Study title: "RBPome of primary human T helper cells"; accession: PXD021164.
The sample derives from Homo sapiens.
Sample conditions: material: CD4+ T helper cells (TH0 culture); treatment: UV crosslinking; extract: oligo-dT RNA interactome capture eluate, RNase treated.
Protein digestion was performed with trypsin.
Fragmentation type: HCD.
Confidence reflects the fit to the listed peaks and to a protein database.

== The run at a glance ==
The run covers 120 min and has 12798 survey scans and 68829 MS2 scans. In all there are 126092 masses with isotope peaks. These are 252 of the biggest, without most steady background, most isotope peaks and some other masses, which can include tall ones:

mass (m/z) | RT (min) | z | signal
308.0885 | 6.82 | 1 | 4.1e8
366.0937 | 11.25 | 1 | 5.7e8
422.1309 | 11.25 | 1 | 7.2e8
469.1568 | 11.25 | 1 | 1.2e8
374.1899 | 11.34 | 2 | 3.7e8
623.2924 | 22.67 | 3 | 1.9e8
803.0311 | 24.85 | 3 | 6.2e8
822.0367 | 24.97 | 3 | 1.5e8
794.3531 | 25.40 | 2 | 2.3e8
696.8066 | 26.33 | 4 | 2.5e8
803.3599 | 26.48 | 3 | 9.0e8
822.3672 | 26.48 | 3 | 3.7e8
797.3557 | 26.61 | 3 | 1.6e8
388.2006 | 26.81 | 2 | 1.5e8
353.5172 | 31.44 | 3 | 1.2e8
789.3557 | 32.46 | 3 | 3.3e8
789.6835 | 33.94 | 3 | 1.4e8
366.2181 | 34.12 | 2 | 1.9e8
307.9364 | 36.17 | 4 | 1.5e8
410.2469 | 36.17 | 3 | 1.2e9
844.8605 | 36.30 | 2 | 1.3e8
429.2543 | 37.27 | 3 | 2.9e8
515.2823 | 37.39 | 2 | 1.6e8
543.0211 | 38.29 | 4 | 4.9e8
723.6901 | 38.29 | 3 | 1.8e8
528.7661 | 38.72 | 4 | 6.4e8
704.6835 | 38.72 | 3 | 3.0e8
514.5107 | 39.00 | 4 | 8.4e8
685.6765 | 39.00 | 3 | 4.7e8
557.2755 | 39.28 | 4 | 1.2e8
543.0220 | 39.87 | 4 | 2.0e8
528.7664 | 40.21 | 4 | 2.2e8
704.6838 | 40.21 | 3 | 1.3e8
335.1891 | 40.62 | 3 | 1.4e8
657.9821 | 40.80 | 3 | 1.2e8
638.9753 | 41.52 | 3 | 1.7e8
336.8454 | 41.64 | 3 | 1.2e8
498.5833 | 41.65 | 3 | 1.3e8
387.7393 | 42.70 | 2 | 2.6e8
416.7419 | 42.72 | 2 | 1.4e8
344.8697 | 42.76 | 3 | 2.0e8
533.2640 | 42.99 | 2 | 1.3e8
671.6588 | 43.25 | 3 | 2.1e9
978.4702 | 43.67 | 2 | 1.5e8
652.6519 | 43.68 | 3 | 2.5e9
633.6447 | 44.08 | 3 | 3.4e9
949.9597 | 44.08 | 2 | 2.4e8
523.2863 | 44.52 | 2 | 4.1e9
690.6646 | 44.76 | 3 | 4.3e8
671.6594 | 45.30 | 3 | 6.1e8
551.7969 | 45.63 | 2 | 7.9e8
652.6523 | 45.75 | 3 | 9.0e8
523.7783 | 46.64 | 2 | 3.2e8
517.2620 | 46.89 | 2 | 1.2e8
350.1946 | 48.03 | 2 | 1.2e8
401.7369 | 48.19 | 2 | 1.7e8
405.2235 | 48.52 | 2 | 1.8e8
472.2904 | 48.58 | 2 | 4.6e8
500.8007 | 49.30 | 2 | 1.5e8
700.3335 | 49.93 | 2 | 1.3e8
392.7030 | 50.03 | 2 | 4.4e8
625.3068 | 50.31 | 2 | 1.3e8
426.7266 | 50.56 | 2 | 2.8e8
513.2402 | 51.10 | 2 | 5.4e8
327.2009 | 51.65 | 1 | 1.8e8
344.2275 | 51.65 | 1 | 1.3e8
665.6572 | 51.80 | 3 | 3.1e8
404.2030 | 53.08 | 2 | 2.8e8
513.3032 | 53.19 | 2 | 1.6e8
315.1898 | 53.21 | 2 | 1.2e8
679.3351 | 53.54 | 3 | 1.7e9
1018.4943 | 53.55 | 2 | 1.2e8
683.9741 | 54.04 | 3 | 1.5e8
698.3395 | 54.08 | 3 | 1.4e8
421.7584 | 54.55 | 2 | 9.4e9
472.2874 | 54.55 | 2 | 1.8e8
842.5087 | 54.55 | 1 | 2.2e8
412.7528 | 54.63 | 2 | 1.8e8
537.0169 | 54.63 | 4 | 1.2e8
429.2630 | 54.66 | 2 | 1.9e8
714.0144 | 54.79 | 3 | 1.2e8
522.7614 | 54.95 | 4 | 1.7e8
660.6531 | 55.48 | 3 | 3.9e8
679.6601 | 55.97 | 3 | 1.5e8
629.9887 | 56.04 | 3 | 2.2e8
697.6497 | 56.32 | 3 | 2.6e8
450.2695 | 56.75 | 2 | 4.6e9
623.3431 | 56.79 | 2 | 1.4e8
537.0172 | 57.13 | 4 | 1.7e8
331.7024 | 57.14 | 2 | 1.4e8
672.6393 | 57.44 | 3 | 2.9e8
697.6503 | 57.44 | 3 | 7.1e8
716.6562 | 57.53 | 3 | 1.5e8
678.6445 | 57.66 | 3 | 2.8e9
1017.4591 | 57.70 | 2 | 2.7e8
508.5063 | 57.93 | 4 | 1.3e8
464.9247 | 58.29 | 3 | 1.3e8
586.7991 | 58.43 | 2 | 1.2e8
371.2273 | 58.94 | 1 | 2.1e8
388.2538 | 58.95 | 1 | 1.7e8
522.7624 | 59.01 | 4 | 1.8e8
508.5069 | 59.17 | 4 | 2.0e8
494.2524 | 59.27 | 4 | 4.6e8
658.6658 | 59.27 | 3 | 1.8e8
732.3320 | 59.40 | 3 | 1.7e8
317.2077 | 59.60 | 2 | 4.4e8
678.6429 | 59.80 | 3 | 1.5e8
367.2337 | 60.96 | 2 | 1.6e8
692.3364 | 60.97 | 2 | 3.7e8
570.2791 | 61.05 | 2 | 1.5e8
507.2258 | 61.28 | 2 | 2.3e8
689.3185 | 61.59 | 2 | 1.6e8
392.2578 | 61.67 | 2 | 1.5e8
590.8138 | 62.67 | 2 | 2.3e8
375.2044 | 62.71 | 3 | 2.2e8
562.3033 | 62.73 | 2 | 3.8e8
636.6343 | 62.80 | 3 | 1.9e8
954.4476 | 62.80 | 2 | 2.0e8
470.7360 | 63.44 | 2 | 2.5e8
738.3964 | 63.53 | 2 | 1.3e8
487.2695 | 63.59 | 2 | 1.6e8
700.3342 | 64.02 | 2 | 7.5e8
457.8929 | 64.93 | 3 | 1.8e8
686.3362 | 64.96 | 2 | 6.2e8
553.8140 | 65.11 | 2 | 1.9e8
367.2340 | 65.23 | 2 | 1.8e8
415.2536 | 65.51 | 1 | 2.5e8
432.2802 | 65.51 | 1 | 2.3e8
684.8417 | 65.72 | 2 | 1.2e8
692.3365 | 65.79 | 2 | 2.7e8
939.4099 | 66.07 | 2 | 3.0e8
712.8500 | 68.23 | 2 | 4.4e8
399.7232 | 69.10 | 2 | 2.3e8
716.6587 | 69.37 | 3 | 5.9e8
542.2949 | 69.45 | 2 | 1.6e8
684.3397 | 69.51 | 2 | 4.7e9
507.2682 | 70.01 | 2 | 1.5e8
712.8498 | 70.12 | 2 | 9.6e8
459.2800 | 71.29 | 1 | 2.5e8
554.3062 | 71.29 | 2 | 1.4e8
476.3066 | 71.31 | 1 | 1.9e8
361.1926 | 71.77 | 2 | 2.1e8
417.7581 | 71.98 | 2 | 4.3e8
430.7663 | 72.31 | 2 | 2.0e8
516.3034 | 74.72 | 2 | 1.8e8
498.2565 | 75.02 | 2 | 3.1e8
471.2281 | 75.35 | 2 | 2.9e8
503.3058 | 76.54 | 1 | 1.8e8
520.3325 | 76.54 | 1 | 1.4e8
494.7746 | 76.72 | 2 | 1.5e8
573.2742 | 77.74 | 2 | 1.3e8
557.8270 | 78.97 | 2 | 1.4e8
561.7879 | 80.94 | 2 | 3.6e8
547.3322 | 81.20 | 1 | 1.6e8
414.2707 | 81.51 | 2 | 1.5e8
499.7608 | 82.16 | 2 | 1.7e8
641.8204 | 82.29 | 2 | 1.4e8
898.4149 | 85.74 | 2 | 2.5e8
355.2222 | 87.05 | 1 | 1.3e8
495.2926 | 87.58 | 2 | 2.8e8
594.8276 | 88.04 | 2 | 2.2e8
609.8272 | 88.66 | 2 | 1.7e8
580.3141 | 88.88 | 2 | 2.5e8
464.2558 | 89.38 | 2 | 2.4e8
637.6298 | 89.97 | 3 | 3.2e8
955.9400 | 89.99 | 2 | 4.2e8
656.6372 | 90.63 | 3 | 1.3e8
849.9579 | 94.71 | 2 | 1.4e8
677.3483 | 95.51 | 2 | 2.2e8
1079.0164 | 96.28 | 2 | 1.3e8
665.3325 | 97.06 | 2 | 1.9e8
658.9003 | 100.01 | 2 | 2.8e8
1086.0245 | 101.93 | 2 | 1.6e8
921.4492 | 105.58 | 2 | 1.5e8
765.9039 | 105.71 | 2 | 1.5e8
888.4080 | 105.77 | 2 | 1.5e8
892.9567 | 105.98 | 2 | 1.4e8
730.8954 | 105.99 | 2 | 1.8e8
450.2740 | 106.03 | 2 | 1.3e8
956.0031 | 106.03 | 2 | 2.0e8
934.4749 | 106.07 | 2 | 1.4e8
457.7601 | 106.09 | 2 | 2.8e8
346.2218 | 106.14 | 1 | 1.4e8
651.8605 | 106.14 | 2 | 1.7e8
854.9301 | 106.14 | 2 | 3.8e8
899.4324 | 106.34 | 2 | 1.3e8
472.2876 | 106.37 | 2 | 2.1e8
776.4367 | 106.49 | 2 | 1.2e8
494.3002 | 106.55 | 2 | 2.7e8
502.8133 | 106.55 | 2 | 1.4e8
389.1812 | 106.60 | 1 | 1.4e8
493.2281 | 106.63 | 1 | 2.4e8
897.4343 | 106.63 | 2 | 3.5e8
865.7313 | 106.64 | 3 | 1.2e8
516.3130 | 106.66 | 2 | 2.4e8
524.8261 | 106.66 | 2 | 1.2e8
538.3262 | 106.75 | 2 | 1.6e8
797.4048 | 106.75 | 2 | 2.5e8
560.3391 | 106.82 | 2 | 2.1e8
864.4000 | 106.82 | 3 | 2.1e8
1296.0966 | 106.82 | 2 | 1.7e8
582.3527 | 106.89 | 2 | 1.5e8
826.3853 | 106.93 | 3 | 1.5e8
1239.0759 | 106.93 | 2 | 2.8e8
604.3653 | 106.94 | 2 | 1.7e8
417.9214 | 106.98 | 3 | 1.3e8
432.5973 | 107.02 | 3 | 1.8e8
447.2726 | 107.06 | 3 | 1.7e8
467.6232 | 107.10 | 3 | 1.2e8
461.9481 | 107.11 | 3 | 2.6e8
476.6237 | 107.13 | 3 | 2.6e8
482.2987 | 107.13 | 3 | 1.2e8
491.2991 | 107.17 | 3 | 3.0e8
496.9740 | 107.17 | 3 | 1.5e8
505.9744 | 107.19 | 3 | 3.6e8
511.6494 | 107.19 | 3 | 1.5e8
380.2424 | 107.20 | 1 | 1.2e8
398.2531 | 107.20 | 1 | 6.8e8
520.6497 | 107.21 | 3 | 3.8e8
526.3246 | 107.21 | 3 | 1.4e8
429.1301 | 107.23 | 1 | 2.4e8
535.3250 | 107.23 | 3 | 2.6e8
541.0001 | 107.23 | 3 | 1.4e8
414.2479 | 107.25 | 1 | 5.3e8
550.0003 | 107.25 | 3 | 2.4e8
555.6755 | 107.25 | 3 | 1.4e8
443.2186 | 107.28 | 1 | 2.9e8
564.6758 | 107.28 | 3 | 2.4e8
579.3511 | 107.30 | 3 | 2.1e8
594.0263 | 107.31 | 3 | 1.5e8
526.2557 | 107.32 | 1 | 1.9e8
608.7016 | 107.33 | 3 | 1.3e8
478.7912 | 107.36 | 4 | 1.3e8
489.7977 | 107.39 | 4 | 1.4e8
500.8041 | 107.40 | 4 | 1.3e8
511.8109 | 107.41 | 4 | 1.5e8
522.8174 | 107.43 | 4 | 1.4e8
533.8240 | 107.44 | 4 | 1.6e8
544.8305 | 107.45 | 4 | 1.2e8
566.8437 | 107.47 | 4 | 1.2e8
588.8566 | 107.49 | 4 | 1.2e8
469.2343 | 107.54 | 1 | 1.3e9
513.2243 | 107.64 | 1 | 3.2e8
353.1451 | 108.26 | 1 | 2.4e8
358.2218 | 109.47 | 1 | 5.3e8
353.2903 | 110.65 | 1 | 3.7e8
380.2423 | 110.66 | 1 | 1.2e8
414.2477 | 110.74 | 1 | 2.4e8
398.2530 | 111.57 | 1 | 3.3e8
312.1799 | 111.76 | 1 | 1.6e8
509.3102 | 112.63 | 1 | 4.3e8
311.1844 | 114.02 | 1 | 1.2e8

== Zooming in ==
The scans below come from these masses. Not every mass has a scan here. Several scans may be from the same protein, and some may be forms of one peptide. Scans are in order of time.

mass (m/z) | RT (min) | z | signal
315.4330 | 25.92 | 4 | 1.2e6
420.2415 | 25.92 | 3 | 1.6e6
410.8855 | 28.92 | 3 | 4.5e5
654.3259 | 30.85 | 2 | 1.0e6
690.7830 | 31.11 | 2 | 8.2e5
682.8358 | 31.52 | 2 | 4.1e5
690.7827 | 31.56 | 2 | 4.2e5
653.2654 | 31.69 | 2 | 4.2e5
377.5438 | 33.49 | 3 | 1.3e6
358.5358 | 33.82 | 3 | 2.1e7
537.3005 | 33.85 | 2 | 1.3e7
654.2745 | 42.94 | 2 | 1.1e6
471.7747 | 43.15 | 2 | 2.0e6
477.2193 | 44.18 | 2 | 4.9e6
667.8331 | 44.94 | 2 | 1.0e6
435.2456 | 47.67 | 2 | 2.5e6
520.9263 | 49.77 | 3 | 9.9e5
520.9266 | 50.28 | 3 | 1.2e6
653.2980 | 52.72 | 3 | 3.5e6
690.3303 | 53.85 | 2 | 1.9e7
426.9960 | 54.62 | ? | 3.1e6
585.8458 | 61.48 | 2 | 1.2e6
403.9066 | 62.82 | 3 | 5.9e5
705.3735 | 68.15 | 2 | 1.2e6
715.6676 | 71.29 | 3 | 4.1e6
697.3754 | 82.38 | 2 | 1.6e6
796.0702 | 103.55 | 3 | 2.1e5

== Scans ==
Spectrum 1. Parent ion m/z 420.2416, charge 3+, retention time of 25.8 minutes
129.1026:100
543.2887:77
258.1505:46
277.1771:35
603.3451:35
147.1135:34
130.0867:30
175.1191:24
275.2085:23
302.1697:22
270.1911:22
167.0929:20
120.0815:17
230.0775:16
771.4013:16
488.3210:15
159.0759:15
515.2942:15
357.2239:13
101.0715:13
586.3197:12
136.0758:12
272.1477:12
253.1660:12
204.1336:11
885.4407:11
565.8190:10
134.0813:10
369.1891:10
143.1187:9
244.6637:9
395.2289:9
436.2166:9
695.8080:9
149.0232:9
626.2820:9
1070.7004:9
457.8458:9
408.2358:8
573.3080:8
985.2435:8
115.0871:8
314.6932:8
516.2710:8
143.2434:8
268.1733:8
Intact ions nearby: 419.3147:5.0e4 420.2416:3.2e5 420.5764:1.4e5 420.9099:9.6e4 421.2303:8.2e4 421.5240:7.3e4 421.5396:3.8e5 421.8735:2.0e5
Likeliest peptide: LRSE(+57.02)IDNVKK
Confidence: very likely
Ion assignments:
m/z 129.10: y1-18
m/z 543.29: b4
m/z 603.35: y5
m/z 147.11: y1
m/z 130.09: y1-17
m/z 275.21: y2
m/z 270.19: b2
m/z 771.40: b6
m/z 488.32: y4
m/z 515.29: a4
m/z 357.22: b3
m/z 586.32: y5-17
m/z 272.15: b4(2+)
m/z 253.17: b2-17
m/z 885.44: b7
m/z 244.66: y4(2+)
m/z 573.31: y9(2+)

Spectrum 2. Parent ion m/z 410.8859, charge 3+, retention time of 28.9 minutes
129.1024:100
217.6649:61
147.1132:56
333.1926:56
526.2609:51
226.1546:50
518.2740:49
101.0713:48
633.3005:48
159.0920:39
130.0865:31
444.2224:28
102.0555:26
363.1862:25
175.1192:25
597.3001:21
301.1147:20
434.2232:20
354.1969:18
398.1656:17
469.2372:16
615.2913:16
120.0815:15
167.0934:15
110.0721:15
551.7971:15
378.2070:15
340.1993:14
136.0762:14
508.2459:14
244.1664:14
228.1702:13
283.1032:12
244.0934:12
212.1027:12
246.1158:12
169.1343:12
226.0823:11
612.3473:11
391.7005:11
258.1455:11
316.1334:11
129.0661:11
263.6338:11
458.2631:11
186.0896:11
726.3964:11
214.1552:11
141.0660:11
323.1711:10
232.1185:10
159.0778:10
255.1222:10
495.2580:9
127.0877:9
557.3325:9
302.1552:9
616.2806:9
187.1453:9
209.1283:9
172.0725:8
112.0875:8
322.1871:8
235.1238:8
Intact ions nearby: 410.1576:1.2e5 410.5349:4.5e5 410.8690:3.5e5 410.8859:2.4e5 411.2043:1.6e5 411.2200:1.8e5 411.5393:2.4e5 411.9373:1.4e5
Likeliest peptide: (+57.02)-ALRVDNAASEK
Confidence: likely
Ion assignments:
m/z 129.10: y1-18
m/z 147.11: y1
m/z 101.07: a1
m/z 130.09: y1-17
m/z 102.06: Imm-E
m/z 363.19: y3
m/z 301.11: internal DNA
m/z 434.22: y4
m/z 469.24: b9-18(2+)
m/z 551.80: y10(2+)
m/z 612.35: b5
m/z 258.15: y2-18
m/z 129.07: b1
m/z 726.40: b6
m/z 214.16: a2
m/z 495.26: y9(2+)
m/z 112.09: Imm-R-17

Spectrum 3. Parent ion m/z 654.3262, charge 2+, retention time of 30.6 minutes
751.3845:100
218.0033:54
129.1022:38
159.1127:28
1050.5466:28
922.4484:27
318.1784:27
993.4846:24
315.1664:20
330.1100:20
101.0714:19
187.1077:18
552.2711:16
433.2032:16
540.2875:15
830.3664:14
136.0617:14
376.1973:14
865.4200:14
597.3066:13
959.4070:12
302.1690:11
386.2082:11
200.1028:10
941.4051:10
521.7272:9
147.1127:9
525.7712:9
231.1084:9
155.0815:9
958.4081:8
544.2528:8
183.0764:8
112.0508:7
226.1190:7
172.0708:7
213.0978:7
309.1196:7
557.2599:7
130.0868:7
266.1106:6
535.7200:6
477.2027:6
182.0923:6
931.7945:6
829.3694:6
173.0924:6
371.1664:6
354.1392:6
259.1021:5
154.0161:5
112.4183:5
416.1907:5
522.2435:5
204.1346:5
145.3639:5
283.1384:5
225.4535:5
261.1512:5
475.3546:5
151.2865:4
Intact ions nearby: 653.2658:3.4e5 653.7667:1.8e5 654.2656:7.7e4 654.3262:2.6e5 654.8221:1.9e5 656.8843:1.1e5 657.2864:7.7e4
Likeliest peptide: SVQAGNPGGPGPGGR
Confidence: near certain
Ion assignments:
m/z 751.38: y9
m/z 159.11: a2
m/z 922.45: b11
m/z 993.48: y12
m/z 315.17: b3
m/z 101.07: Imm-Q
m/z 187.11: b2
m/z 540.29: y6
m/z 376.20: y9(2+)
m/z 865.42: b10
m/z 597.31: y7
m/z 386.21: b4
m/z 557.26: b6
m/z 371.17: internal QAGN

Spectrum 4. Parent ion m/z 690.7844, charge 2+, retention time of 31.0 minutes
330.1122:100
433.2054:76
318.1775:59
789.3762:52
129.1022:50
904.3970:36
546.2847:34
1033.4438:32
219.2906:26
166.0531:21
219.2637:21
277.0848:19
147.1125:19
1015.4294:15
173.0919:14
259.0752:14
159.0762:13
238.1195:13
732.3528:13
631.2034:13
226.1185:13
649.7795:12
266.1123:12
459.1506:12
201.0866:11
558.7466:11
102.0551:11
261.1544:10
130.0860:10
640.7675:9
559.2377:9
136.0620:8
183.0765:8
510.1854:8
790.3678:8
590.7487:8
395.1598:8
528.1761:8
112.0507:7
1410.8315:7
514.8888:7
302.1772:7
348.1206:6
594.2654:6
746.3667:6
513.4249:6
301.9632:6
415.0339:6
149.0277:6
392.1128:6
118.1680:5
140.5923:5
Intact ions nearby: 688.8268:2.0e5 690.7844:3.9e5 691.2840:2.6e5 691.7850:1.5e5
Likeliest peptide: EAM(+15.99)EDGE(+57.02)IDGNK
Confidence: likely
Close rivals: EAM(+15.99)ED(+57.02)GEIDGNK [long shot]
The peaks do not settle the modification site.
Ion assignments for the first candidate:
m/z 330.11: b3-18
m/z 433.21: y4
m/z 318.18: y3
m/z 789.38: y7
m/z 129.10: y1-18
m/z 904.40: y8
m/z 546.28: y5
m/z 1033.44: y9
m/z 277.08: internal M(+15.99)E
m/z 147.11: y1
m/z 1015.43: y9-18
m/z 173.09: a2
m/z 259.08: internal M(+15.99)E-18
m/z 732.35: y6
m/z 631.20: b6-18
m/z 459.15: b4-18
m/z 201.09: b2
m/z 558.75: y10-64(2+)
m/z 102.06: a1
m/z 261.15: y2
m/z 130.09: y1-17
m/z 183.08: b2-18
m/z 590.75: y10(2+)
m/z 348.12: b3
m/z 392.11: internal M(+15.99)ED

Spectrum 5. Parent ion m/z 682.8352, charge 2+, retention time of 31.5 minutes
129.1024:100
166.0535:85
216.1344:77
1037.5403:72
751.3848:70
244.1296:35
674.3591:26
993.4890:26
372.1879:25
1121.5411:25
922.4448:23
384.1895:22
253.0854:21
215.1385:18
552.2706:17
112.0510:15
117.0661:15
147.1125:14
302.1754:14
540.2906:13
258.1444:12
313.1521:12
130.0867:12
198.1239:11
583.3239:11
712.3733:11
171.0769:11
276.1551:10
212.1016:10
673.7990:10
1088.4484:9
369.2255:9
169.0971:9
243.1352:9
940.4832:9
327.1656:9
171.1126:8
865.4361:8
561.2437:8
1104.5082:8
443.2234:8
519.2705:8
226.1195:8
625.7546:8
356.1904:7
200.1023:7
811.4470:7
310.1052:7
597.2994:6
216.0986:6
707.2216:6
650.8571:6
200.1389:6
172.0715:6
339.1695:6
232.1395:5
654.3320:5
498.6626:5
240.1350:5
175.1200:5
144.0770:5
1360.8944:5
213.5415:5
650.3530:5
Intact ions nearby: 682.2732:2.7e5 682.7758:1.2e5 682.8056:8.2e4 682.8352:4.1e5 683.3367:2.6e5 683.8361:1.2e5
Relative to scan 3, the neutral mass is about 57.02 Da heavier. Shared peaks include scan 3's y6, y7, y9 and y12. Moved by the same mass: that scan's b2 to 244.13, b3 to 372.19, b4 to 443.22, b10 to 922.44.
Likeliest peptide: (+57.02)-SVQAGNPGGPGPGGR
Confidence: likely
Ion assignments:
m/z 216.13: a2
m/z 751.38: y9
m/z 244.13: b2
m/z 993.49: y12
m/z 372.19: b3
m/z 1121.54: y13
m/z 922.44: b10
m/z 117.07: a1
m/z 540.29: y6
m/z 212.10: internal PGG
m/z 865.44: y10
m/z 1104.51: y13-17
m/z 443.22: b4
m/z 226.12: b2-18
m/z 356.19: internal VQAG
m/z 597.30: y7
m/z 232.14: y2
m/z 654.33: y8
m/z 175.12: y1

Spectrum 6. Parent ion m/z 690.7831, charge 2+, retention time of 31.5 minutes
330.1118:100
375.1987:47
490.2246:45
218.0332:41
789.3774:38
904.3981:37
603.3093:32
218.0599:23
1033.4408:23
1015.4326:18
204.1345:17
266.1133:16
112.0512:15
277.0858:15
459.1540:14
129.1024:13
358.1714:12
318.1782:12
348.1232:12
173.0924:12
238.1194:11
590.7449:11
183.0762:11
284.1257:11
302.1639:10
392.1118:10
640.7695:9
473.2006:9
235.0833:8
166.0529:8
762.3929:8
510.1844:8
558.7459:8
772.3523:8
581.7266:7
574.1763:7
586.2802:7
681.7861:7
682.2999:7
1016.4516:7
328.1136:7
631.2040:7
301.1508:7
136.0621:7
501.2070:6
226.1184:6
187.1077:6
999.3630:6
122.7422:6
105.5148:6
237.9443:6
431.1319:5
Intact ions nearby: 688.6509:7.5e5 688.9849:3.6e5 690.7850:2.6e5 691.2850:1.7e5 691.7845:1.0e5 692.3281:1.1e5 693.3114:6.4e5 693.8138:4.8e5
Likeliest peptide: no reliable match

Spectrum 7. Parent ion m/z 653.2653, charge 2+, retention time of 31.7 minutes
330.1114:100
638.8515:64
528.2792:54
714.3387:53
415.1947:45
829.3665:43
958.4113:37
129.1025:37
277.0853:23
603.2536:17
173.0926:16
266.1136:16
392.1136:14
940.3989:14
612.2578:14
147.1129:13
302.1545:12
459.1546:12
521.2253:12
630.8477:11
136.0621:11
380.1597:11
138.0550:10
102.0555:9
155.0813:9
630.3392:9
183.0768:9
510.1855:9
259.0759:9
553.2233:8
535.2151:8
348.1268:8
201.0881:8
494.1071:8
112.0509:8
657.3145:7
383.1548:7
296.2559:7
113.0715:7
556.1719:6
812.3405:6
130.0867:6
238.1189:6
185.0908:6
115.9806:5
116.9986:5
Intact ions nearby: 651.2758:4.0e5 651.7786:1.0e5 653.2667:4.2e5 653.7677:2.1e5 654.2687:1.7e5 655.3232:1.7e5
Likeliest peptide: EAM(+15.99)EDGEID(-18.01)GNK
Confidence: very likely
Ion assignments:
m/z 330.11: b3-18
m/z 528.28: y5
m/z 714.34: y7
m/z 415.19: y4
m/z 829.37: y8
m/z 958.41: y9
m/z 129.10: y1-18
m/z 277.09: internal M(+15.99)E
m/z 173.09: a2
m/z 392.11: internal M(+15.99)ED
m/z 940.40: y9-18
m/z 147.11: y1
m/z 459.15: b4-18
m/z 521.23: y10-64(2+)
m/z 102.06: a1
m/z 183.08: b2-18
m/z 259.08: internal M(+15.99)E-18
m/z 553.22: y10(2+)
m/z 348.13: b3
m/z 201.09: b2
m/z 657.31: y6
m/z 812.34: y8-17
m/z 130.09: y1-17

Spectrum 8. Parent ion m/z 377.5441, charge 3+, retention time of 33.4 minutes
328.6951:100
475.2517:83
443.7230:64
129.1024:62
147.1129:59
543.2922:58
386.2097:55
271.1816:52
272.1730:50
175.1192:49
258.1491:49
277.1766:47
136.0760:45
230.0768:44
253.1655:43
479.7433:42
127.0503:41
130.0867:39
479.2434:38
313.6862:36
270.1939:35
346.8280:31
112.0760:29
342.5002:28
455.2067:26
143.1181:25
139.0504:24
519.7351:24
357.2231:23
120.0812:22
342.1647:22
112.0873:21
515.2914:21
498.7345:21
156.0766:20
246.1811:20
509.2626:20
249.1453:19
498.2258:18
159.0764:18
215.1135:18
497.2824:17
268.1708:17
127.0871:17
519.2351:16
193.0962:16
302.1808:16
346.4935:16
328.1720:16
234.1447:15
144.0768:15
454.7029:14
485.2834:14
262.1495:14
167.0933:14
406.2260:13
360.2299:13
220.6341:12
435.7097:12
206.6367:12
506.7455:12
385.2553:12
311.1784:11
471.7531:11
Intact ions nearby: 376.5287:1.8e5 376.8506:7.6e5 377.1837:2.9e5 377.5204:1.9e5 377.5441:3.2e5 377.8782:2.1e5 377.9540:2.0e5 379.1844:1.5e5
Compared with scan 1, the neutral mass is about 128.09 Da lighter. The peaks in common include scan 1's b2, b3, b4 and y1. Shifted by that mass, divided by the ion's charge: scan 1's y4 to 360.23 (y3 here), y5 to 475.25 (y4 here), y9(2+) to 509.26 (y8(2+) here).
Likeliest peptide: LRSE(+57.02)IDNVK
Confidence: very likely
Ion assignments:
m/z 328.70: b5(2+)
m/z 475.25: y4
m/z 129.10: y1-18
m/z 147.11: y1
m/z 543.29: b4
m/z 386.21: b6(2+)
m/z 253.17: b2-17
m/z 130.09: y1-17
m/z 270.19: b2
m/z 357.22: b3
m/z 112.09: Imm-R-17
m/z 515.29: a4
m/z 246.18: y2
m/z 509.26: y8(2+)
m/z 127.09: b2-17(2+)
m/z 360.23: y3

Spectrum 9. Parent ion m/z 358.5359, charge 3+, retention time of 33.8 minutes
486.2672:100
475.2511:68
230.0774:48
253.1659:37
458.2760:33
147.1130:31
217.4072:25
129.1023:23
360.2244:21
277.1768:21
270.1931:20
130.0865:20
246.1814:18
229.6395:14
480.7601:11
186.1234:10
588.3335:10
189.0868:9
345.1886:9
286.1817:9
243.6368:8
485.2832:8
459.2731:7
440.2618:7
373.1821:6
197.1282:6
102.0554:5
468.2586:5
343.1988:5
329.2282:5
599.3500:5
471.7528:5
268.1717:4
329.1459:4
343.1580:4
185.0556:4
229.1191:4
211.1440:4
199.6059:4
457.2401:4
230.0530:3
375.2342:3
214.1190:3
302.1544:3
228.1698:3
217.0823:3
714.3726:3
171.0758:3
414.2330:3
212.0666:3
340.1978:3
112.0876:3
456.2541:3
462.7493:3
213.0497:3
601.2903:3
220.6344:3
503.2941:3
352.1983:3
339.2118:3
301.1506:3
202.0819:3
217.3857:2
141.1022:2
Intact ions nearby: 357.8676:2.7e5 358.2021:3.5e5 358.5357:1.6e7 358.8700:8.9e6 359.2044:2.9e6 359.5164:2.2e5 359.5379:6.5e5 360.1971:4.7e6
Against scan 8, this peptide measures about 57.02 Da lighter. The peaks in common include scan 8's b2, y1, y2, y3 and y4. Shifted by that mass, divided by the ion's charge: that scan's b4 to 486.27, y8(2+) to 480.76.
Likeliest peptide: LRSEIDNVK
Confidence: near certain
Ion assignments:
m/z 486.27: b4
m/z 475.25: y4
m/z 230.08: internal DN
m/z 253.17: b2-17
m/z 458.28: a4
m/z 147.11: y1
m/z 129.10: y1-18
m/z 360.22: y3
m/z 270.19: b2
m/z 130.09: y1-17
m/z 246.18: y2
m/z 480.76: y8(2+)
m/z 186.12: internal NV-28
m/z 588.33: y5
m/z 189.09: internal SE-28
m/z 243.64: b4(2+)
m/z 373.18: internal RSE
m/z 102.06: Imm-E
m/z 468.26: b4-18
m/z 343.20: y3-17
m/z 329.23: a3
m/z 599.35: b5
m/z 471.75: y8-18(2+)
m/z 329.15: internal DNV
m/z 229.12: internal ID
m/z 457.24: y4-18
m/z 214.12: internal NV
m/z 228.17: y2-18
m/z 217.08: internal SE
m/z 714.37: b6
m/z 340.20: b3-17
m/z 112.09: Imm-R-17
m/z 339.21: b3-18
m/z 202.08: internal DN-28

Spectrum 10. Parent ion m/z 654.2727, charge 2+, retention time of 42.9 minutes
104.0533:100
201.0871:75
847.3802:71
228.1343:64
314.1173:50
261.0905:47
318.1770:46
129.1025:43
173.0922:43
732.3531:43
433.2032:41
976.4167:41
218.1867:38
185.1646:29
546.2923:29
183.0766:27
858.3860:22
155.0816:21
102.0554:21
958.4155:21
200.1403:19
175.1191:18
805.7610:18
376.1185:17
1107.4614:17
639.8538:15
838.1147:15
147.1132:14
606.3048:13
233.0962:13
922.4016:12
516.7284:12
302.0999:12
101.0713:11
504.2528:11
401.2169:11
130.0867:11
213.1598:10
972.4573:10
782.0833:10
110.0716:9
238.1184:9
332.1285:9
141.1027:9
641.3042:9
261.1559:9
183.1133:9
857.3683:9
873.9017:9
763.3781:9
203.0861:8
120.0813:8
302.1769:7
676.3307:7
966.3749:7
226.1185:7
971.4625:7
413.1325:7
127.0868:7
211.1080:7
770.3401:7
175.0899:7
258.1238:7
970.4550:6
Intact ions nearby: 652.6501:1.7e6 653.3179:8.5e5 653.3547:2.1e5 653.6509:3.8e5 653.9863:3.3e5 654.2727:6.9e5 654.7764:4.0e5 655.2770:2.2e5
Likeliest peptide: EAMEDGEIDGNK
Confidence: near certain
Ion assignments:
m/z 104.05: Imm-M
m/z 201.09: b2
m/z 847.38: y8
m/z 314.12: b3-18
m/z 261.09: internal ME
m/z 318.18: y3
m/z 129.10: y1-18
m/z 173.09: a2
m/z 732.35: y7
m/z 433.20: y4
m/z 976.42: y9
m/z 546.29: y5
m/z 183.08: b2-18
m/z 102.06: a1
m/z 958.42: y9-18
m/z 376.12: internal MED
m/z 1107.46: y10
m/z 147.11: y1
m/z 233.10: internal ME-28
m/z 302.10: internal EDG
m/z 130.09: y1-17
m/z 332.13: b3
m/z 261.16: y2
m/z 203.09: internal AM
m/z 175.09: internal AM-28

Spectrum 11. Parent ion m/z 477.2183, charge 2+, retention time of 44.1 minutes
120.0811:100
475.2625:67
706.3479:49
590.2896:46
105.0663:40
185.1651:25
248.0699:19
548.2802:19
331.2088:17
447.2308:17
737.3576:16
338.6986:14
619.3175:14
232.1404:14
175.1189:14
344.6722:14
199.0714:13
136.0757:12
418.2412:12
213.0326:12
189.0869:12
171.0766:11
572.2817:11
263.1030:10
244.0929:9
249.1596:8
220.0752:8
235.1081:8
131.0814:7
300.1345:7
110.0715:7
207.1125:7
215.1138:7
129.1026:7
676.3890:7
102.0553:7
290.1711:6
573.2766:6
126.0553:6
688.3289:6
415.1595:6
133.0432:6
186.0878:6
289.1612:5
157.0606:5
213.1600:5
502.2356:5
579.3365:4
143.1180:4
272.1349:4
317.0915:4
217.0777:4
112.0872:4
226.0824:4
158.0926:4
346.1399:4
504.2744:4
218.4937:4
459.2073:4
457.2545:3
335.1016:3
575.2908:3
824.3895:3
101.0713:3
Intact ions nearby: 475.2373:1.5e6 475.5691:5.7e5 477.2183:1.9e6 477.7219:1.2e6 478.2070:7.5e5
Likeliest peptide: no confident match

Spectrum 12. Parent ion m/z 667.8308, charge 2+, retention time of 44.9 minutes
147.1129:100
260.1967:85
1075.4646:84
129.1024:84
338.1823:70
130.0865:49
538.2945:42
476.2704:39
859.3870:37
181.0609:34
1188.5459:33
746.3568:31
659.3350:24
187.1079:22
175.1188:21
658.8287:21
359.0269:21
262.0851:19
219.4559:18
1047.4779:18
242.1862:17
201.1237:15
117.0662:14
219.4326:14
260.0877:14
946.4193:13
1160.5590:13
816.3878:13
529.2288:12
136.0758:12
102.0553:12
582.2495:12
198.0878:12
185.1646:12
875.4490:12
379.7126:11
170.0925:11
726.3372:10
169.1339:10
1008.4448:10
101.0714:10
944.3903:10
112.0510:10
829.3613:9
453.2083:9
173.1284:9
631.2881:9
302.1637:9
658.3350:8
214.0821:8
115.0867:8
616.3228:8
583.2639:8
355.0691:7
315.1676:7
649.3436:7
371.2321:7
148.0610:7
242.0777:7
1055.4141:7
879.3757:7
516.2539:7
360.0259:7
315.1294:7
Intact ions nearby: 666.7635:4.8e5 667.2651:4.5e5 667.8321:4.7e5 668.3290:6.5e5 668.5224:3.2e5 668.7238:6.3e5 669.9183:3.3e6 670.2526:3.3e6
Likeliest peptide: (+57.02)-SDQSRLDSELK
Confidence: toss-up
Close rivals: SD(+57.02)QSRLDSELK [long shot]
The peaks do not settle the modification site.
Ion assignments for the first candidate:
m/z 147.11: y1
m/z 260.20: y2
m/z 1075.46: b9
m/z 129.10: y1-18
m/z 130.09: y1-17
m/z 538.29: y9(2+)
m/z 476.27: y4
m/z 859.39: b7
m/z 1188.55: b10
m/z 659.34: p-18(2+) 13C
m/z 658.83: p-18(2+)
m/z 242.19: y2-18
m/z 117.07: a1
m/z 260.09: b2
m/z 946.42: b8
m/z 1160.56: a10
m/z 529.23: b9-18(2+)
m/z 102.06: Imm-E
m/z 101.07: Imm-Q
m/z 371.23: y3-18
m/z 242.08: b2-18

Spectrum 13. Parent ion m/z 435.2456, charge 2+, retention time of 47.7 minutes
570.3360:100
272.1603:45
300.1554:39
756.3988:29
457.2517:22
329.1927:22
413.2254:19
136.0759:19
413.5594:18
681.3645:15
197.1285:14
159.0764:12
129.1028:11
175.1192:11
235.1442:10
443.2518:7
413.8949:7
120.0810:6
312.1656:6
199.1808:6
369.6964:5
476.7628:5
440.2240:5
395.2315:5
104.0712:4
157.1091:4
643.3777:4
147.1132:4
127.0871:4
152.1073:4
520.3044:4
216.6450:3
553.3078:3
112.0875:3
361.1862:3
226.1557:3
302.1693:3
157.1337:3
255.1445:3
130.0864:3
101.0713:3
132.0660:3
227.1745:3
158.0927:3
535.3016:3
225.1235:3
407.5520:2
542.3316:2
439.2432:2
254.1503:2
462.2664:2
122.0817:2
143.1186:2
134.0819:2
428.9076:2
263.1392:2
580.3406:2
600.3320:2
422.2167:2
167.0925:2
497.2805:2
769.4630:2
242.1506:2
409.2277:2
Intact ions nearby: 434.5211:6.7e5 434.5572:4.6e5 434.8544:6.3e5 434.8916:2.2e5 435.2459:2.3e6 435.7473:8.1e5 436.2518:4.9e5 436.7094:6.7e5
Likeliest peptide: LE(+57.02)LQGPR
Confidence: very likely
Ion assignments:
m/z 570.34: y5
m/z 272.16: a2
m/z 300.16: b2
m/z 756.40: y6
m/z 457.25: y4
m/z 329.19: y3
m/z 175.12: y1
m/z 312.17: y3-17
m/z 369.70: y6-18(2+)
m/z 440.22: y4-17
m/z 395.23: b3-18
m/z 157.11: y1-18
m/z 553.31: y5-17
m/z 112.09: Imm-R-17
m/z 255.14: y2-17
m/z 101.07: Imm-Q
m/z 158.09: y1-17
m/z 439.24: y4-18
m/z 242.15: internal LQ

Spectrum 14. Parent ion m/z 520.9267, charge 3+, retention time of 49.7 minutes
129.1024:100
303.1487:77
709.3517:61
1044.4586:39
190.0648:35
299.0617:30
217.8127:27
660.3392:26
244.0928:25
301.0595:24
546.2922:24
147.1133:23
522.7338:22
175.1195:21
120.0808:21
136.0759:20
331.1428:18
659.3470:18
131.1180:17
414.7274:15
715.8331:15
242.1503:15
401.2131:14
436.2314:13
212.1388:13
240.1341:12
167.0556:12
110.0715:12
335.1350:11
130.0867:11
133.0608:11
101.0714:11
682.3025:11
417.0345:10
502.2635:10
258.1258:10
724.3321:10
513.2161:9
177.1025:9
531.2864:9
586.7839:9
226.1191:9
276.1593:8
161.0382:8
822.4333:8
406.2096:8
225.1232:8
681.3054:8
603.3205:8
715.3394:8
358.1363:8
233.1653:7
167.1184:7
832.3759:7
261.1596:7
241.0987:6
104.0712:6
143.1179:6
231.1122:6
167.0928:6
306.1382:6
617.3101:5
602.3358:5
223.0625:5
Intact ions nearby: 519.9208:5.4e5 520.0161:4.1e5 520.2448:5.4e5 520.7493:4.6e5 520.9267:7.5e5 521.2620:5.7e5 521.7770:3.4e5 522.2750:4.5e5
Likeliest peptide: IQFKPDD(+57.02)GTTPER
Confidence: likely
Close rivals: IQFKPD(+57.02)DGTTPER [long shot]
The peaks do not settle the modification site.
Ion assignments for the first candidate:
m/z 1044.46: y9
m/z 660.34: y6
m/z 522.73: y9(2+)
m/z 175.12: y1
m/z 120.08: Imm-F
m/z 715.83: y12-17(2+)
m/z 242.15: b2
m/z 401.21: y3
m/z 101.07: Imm-Q
m/z 502.26: y4
m/z 724.33: y12(2+)
m/z 586.78: y10(2+)
m/z 225.12: b2-17
m/z 603.32: y5
m/z 715.34: y12-18(2+)
m/z 832.38: y7

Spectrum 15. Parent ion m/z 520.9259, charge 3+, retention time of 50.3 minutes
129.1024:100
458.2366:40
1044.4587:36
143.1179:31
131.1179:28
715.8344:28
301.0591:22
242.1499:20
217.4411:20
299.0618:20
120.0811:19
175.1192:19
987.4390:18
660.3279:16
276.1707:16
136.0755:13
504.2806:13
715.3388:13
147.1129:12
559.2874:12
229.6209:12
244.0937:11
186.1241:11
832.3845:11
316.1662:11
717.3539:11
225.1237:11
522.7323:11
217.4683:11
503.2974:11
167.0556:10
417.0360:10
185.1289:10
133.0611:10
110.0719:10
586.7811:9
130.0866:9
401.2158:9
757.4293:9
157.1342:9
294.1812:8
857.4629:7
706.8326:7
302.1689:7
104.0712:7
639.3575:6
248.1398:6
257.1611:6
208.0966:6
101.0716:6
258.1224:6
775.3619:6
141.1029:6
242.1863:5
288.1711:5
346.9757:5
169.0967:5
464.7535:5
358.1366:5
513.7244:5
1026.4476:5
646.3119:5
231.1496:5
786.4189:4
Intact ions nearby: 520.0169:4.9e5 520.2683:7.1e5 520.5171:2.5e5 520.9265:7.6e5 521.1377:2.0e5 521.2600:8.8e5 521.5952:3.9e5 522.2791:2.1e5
Likeliest peptide: IQFKPDDGTTPE(+57.02)R
Confidence: likely
Ion assignments:
m/z 458.24: y3
m/z 1044.46: y9
m/z 715.83: y12-17(2+)
m/z 242.15: b2
m/z 120.08: Imm-F
m/z 175.12: y1
m/z 660.33: y5
m/z 715.34: y12-18(2+)
m/z 559.29: y4
m/z 229.62: y3(2+)
m/z 832.38: y7
m/z 717.35: y6
m/z 225.12: b2-17
m/z 522.73: y9(2+)
m/z 586.78: y10(2+)
m/z 101.07: Imm-Q
m/z 513.72: y9-18(2+)
m/z 1026.45: y9-18

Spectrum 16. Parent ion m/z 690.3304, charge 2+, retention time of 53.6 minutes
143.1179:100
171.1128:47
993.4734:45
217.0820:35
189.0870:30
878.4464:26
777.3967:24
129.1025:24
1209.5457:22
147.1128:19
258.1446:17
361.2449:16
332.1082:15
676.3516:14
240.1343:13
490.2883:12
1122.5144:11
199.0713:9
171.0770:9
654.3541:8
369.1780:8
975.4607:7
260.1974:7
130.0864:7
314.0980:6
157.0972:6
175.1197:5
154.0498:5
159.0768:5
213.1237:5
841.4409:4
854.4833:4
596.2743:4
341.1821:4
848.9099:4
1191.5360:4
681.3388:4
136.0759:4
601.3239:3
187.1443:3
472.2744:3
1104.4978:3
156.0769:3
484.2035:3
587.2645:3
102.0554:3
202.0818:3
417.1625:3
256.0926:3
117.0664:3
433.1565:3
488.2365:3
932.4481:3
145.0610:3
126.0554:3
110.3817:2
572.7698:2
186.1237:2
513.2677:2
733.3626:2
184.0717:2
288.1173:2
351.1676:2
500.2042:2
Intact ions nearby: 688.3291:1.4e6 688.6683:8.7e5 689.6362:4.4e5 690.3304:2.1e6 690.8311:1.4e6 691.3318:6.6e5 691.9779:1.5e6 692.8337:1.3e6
Likeliest peptide: GLSEDTTE(+57.02)ETLK
Confidence: likely
Ion assignments:
m/z 143.12: a2
m/z 171.11: b2
m/z 993.47: y8
m/z 217.08: internal SE
m/z 189.09: internal SE-28
m/z 878.45: y7
m/z 777.40: y6
m/z 129.10: y1-18
m/z 1209.55: y10
m/z 147.11: y1
m/z 258.14: b3
m/z 361.24: y3
m/z 332.11: internal SED
m/z 676.35: y5
m/z 240.13: b3-18
m/z 490.29: y4
m/z 1122.51: y9
m/z 199.07: internal SE-18
m/z 369.18: b4-18
m/z 975.46: y8-18
m/z 260.20: y2
m/z 130.09: y1-17
m/z 314.10: internal SED-18
m/z 596.27: y10-18(2+)
m/z 1191.54: y10-18
m/z 472.27: y4-18
m/z 1104.50: y9-18
m/z 484.20: b5-18
m/z 102.06: Imm-E
m/z 417.16: internal TE(+57.02)E
m/z 433.16: internal SEDT
m/z 488.24: y8-18(2+)
m/z 288.12: internal TE(+57.02)

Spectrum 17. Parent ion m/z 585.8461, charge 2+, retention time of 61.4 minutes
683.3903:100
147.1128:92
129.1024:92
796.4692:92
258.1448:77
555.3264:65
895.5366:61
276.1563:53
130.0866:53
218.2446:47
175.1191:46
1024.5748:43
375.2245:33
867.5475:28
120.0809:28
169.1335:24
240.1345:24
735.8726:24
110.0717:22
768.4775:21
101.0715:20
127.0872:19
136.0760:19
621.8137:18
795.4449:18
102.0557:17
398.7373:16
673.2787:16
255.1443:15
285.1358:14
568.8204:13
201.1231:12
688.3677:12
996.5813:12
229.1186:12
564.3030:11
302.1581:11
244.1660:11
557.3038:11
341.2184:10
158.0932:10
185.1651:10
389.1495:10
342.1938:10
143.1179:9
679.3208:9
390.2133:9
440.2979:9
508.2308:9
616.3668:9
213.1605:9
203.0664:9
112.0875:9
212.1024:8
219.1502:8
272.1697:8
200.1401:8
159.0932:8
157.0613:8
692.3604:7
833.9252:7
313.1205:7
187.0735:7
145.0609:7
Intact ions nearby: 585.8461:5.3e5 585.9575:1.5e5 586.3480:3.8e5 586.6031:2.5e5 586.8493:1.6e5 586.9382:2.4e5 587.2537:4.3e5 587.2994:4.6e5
Likeliest peptide: (+57.02)-RLLDQIVEK
Confidence: toss-up
Ion assignments:
m/z 683.39: b5
m/z 147.11: y1
m/z 129.10: y1-18
m/z 796.47: b6
m/z 258.14: y2-18
m/z 555.33: b4
m/z 895.54: b7
m/z 276.16: y2
m/z 130.09: y1-17
m/z 1024.57: b8
m/z 375.22: y3
m/z 867.55: a7
m/z 768.48: a6
m/z 101.07: Imm-Q
m/z 102.06: Imm-E
m/z 398.74: b6(2+)
m/z 201.12: internal LD-28
m/z 996.58: a8
m/z 229.12: internal LD
m/z 341.22: internal QIV
m/z 185.17: internal IV-28
m/z 342.19: b5(2+)
m/z 440.30: b3
m/z 616.37: y5
m/z 213.16: internal IV
m/z 112.09: Imm-R-17

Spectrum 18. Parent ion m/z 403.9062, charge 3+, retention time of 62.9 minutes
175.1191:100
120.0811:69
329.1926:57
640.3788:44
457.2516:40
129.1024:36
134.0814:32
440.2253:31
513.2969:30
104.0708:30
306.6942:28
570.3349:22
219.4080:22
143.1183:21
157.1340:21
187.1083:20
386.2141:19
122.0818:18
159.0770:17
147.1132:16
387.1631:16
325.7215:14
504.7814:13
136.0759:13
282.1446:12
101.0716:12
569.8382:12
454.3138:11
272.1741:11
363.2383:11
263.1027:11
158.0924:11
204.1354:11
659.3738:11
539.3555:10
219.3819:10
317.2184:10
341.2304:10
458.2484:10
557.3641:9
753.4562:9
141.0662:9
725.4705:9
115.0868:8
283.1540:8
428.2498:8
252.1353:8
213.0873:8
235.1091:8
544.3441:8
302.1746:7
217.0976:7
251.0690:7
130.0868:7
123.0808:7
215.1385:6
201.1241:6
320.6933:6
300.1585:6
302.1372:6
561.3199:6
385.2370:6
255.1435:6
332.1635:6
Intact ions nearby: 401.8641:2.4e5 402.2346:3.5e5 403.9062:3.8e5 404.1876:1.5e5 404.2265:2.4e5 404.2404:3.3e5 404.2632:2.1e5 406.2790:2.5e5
Compared with scan 13, the neutral mass is about 340.22 Da heavier. Recurring here: that scan's y1, y3, y4 and y5. Moved by the same mass: scan 13's b2 to 640.38 (b5 here).
Likeliest peptide: AIRLE(+57.02)LQGPR
Confidence: very likely
Ion assignments:
m/z 175.12: y1
m/z 329.19: y3
m/z 640.38: b5
m/z 457.25: y4
m/z 440.23: y4-17
m/z 513.30: y8(2+)
m/z 570.33: y5
m/z 157.13: a2
m/z 504.78: y8-17(2+)
m/z 101.07: Imm-Q
m/z 569.84: y9(2+)
m/z 454.31: b4
m/z 272.17: y2
m/z 158.09: y1-17
m/z 341.23: b3
m/z 753.46: b6
m/z 725.47: a6
m/z 320.69: b5(2+)
m/z 561.32: y9-17(2+)
m/z 255.14: y2-17

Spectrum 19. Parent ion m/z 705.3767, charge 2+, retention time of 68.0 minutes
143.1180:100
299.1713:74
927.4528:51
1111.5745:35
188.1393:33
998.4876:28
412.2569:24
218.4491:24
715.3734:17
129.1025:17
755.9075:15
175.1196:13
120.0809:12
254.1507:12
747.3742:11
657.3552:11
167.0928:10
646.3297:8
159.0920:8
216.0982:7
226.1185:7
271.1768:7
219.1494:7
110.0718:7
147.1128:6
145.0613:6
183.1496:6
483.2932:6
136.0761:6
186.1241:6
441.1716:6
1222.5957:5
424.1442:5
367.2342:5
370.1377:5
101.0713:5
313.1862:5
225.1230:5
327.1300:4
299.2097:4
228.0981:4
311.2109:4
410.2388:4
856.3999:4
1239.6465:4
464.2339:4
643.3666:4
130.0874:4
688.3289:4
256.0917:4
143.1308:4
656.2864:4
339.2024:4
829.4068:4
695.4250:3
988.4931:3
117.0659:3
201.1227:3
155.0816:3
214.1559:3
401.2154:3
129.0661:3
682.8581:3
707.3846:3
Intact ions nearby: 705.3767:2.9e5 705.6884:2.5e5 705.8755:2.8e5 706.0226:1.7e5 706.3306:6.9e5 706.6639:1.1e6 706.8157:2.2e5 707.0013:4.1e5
Likeliest peptide: (+57.02)-IQIAPDSGGLPER
Confidence: very likely
Ion assignments:
m/z 143.12: a1
m/z 299.17: b2
m/z 927.45: y9
m/z 1111.57: y11
m/z 998.49: y10
m/z 412.26: b3
m/z 715.37: y7
m/z 175.12: y1
m/z 271.18: a2
m/z 145.06: internal SG
m/z 483.29: b4
m/z 1222.60: y12-17
m/z 101.07: Imm-Q
m/z 313.19: internal QIA
m/z 410.24: internal QIAP
m/z 1239.65: y12
m/z 464.23: y9(2+)
m/z 117.07: internal SG-28
m/z 401.22: y3

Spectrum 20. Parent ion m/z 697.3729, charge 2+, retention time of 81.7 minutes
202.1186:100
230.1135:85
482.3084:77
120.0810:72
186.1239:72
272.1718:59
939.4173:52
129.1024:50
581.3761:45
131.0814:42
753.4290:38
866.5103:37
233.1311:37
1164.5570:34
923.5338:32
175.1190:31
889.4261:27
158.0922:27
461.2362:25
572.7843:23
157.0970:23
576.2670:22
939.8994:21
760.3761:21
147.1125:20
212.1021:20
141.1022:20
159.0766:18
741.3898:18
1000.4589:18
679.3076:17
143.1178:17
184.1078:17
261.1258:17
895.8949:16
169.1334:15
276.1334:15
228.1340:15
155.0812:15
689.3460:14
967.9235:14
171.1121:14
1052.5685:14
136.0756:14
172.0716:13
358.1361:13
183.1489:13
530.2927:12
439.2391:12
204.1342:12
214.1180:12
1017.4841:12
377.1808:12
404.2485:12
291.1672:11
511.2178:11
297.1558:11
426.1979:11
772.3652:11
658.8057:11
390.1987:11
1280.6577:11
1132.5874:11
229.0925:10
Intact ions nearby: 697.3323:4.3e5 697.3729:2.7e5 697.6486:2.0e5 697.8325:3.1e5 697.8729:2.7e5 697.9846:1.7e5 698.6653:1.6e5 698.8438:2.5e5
Likeliest peptide: IGGNEGID(+57.02)VPIPR
Confidence: very likely
Ion assignments:
m/z 482.31: y4
m/z 272.17: y2
m/z 581.38: y5
m/z 753.43: y6
m/z 866.51: y7
m/z 923.53: y8
m/z 175.12: y1
m/z 158.09: y1-17
m/z 143.12: a2
m/z 228.13: b3
m/z 171.11: b2
m/z 1052.57: y9
m/z 358.14: internal GGNE
m/z 511.22: b6-17
m/z 1280.66: y12
m/z 229.09: internal GGN

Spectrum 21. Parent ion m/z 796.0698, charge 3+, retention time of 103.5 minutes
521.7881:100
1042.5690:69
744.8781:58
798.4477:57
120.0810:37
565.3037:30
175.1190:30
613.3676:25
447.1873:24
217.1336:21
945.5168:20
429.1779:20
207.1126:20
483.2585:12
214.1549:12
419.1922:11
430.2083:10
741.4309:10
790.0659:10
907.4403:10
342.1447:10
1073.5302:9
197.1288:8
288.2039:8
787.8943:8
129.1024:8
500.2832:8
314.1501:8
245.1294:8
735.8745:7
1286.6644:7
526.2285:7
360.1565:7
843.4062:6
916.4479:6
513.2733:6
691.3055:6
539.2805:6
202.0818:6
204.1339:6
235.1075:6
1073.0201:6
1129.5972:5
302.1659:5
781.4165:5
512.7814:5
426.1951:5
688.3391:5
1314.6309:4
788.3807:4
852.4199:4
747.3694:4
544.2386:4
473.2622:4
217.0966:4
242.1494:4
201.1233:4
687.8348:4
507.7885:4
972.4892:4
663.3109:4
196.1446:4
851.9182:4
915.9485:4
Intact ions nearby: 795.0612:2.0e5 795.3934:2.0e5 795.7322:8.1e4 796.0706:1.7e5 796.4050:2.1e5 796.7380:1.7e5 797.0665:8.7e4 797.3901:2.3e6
Likeliest peptide: QISNLQQSISDAEQRGE(+57.02)NALK
Confidence: long shot
Close rivals: QISNLQQSISDAE(+57.02)QRGENALK [long shot]; QISNLQQSISD(+57.02)AEQRGENALK [long shot]
The peaks do not settle the modification site.
Ion assignments for the first candidate:
m/z 214.15: a2
m/z 790.07: p-18(3+)
m/z 907.44: y16-17(2+)
m/z 1073.53: y19(2+) 13C
m/z 787.89: y14(2+)
m/z 129.10: y1-18
m/z 843.41: y15-17(2+)
m/z 916.45: y16(2+) 13C
m/z 539.28: b5-17
m/z 1073.02: y19(2+)
m/z 426.20: b4-17
m/z 688.34: y12(2+) 13C
m/z 852.42: y15(2+) 13C
m/z 242.15: b2
m/z 687.83: y12(2+)
m/z 972.49: y17(2+)
m/z 851.92: y15(2+)
m/z 915.95: y16(2+)

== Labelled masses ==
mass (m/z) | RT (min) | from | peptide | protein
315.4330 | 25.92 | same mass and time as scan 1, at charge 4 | LRSE(+57.02)IDNVKK | KRT1 (or a close relative), a contaminant
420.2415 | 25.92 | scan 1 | LRSE(+57.02)IDNVKK | KRT1 (or a close relative), a contaminant
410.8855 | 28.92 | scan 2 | (+57.02)-ALRVDNAASEK (uncertain) | CSTF2 (or a close relative), if the peptide is right
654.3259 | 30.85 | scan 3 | SVQAGNPGGPGPGGR | FUBP1
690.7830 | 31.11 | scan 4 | EAM(+15.99)EDGE(+57.02)IDGNK (uncertain) | NCL, if the peptide is right
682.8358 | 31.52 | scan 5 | (+57.02)-SVQAGNPGGPGPGGR (uncertain) | FUBP1, if the peptide is right
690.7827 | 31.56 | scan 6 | no label | -
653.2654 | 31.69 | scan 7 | EAM(+15.99)EDGEID(-18.01)GNK | NCL
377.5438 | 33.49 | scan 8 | LRSE(+57.02)IDNVK | KRT1 (or a close relative), a contaminant
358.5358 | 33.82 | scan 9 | LRSEIDNVK | KRT1 (or a close relative), a contaminant
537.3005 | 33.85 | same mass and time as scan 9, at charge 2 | LRSEIDNVK | KRT1 (or a close relative), a contaminant
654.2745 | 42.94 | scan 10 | EAMEDGEIDGNK | NCL
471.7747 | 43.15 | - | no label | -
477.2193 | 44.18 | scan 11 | no label | -
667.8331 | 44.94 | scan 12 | (+57.02)-SDQSRLDSELK (only a guess) | KRT1 (or a close relative), a contaminant, if the peptide is right
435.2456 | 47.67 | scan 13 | LE(+57.02)LQGPR | NCL (or a close relative)
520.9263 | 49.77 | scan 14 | IQFKPDD(+57.02)GTTPER (site uncertain) | FUBP1
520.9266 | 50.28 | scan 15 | IQFKPDDGTTPE(+57.02)R (uncertain) | FUBP1, if the peptide is right
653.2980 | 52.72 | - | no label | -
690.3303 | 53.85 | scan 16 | GLSEDTTE(+57.02)ETLK (uncertain) | NCL, if the peptide is right
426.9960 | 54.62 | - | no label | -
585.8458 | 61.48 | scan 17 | (+57.02)-RLLDQIVEK (uncertain) | FUBP1, if the peptide is right
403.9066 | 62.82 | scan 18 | AIRLE(+57.02)LQGPR | NCL
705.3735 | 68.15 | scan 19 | (+57.02)-IQIAPDSGGLPER | FUBP1
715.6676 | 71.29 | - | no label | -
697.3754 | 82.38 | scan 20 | IGGNEGID(+57.02)VPIPR | FUBP1
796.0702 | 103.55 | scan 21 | QISNLQQSISDAEQRGE(+57.02)NALK (only a guess) | KRT1 (or a close relative), a contaminant, if the peptide is right

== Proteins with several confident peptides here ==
- Scans 1, 8 and 9: 2 peptides of Keratin, type II cytoskeletal 1 (KRT1, P04264), a common contaminant. These scans cover residues 408-417 of its 644 residues. Scans 12 and 21 may belong here too.
- Scans 3, 14, 19 and 20: 4 peptides of Far upstream element-binding protein 1 (FUBP1, Q96AE4). These scans cover residues 134-146, 272-284, 309-321 and 345-359 of its 644 residues. Scans 5, 15 and 17 may belong here too.
- Scans 7, 10, 13 and 18: 3 peptides of Nucleolin (NCL, P19338). These scans cover residues 552-561 and 628-639 of its 710 residues. 1 of the peptides could also come from a close relative. Scans 4 and 16 may belong here too.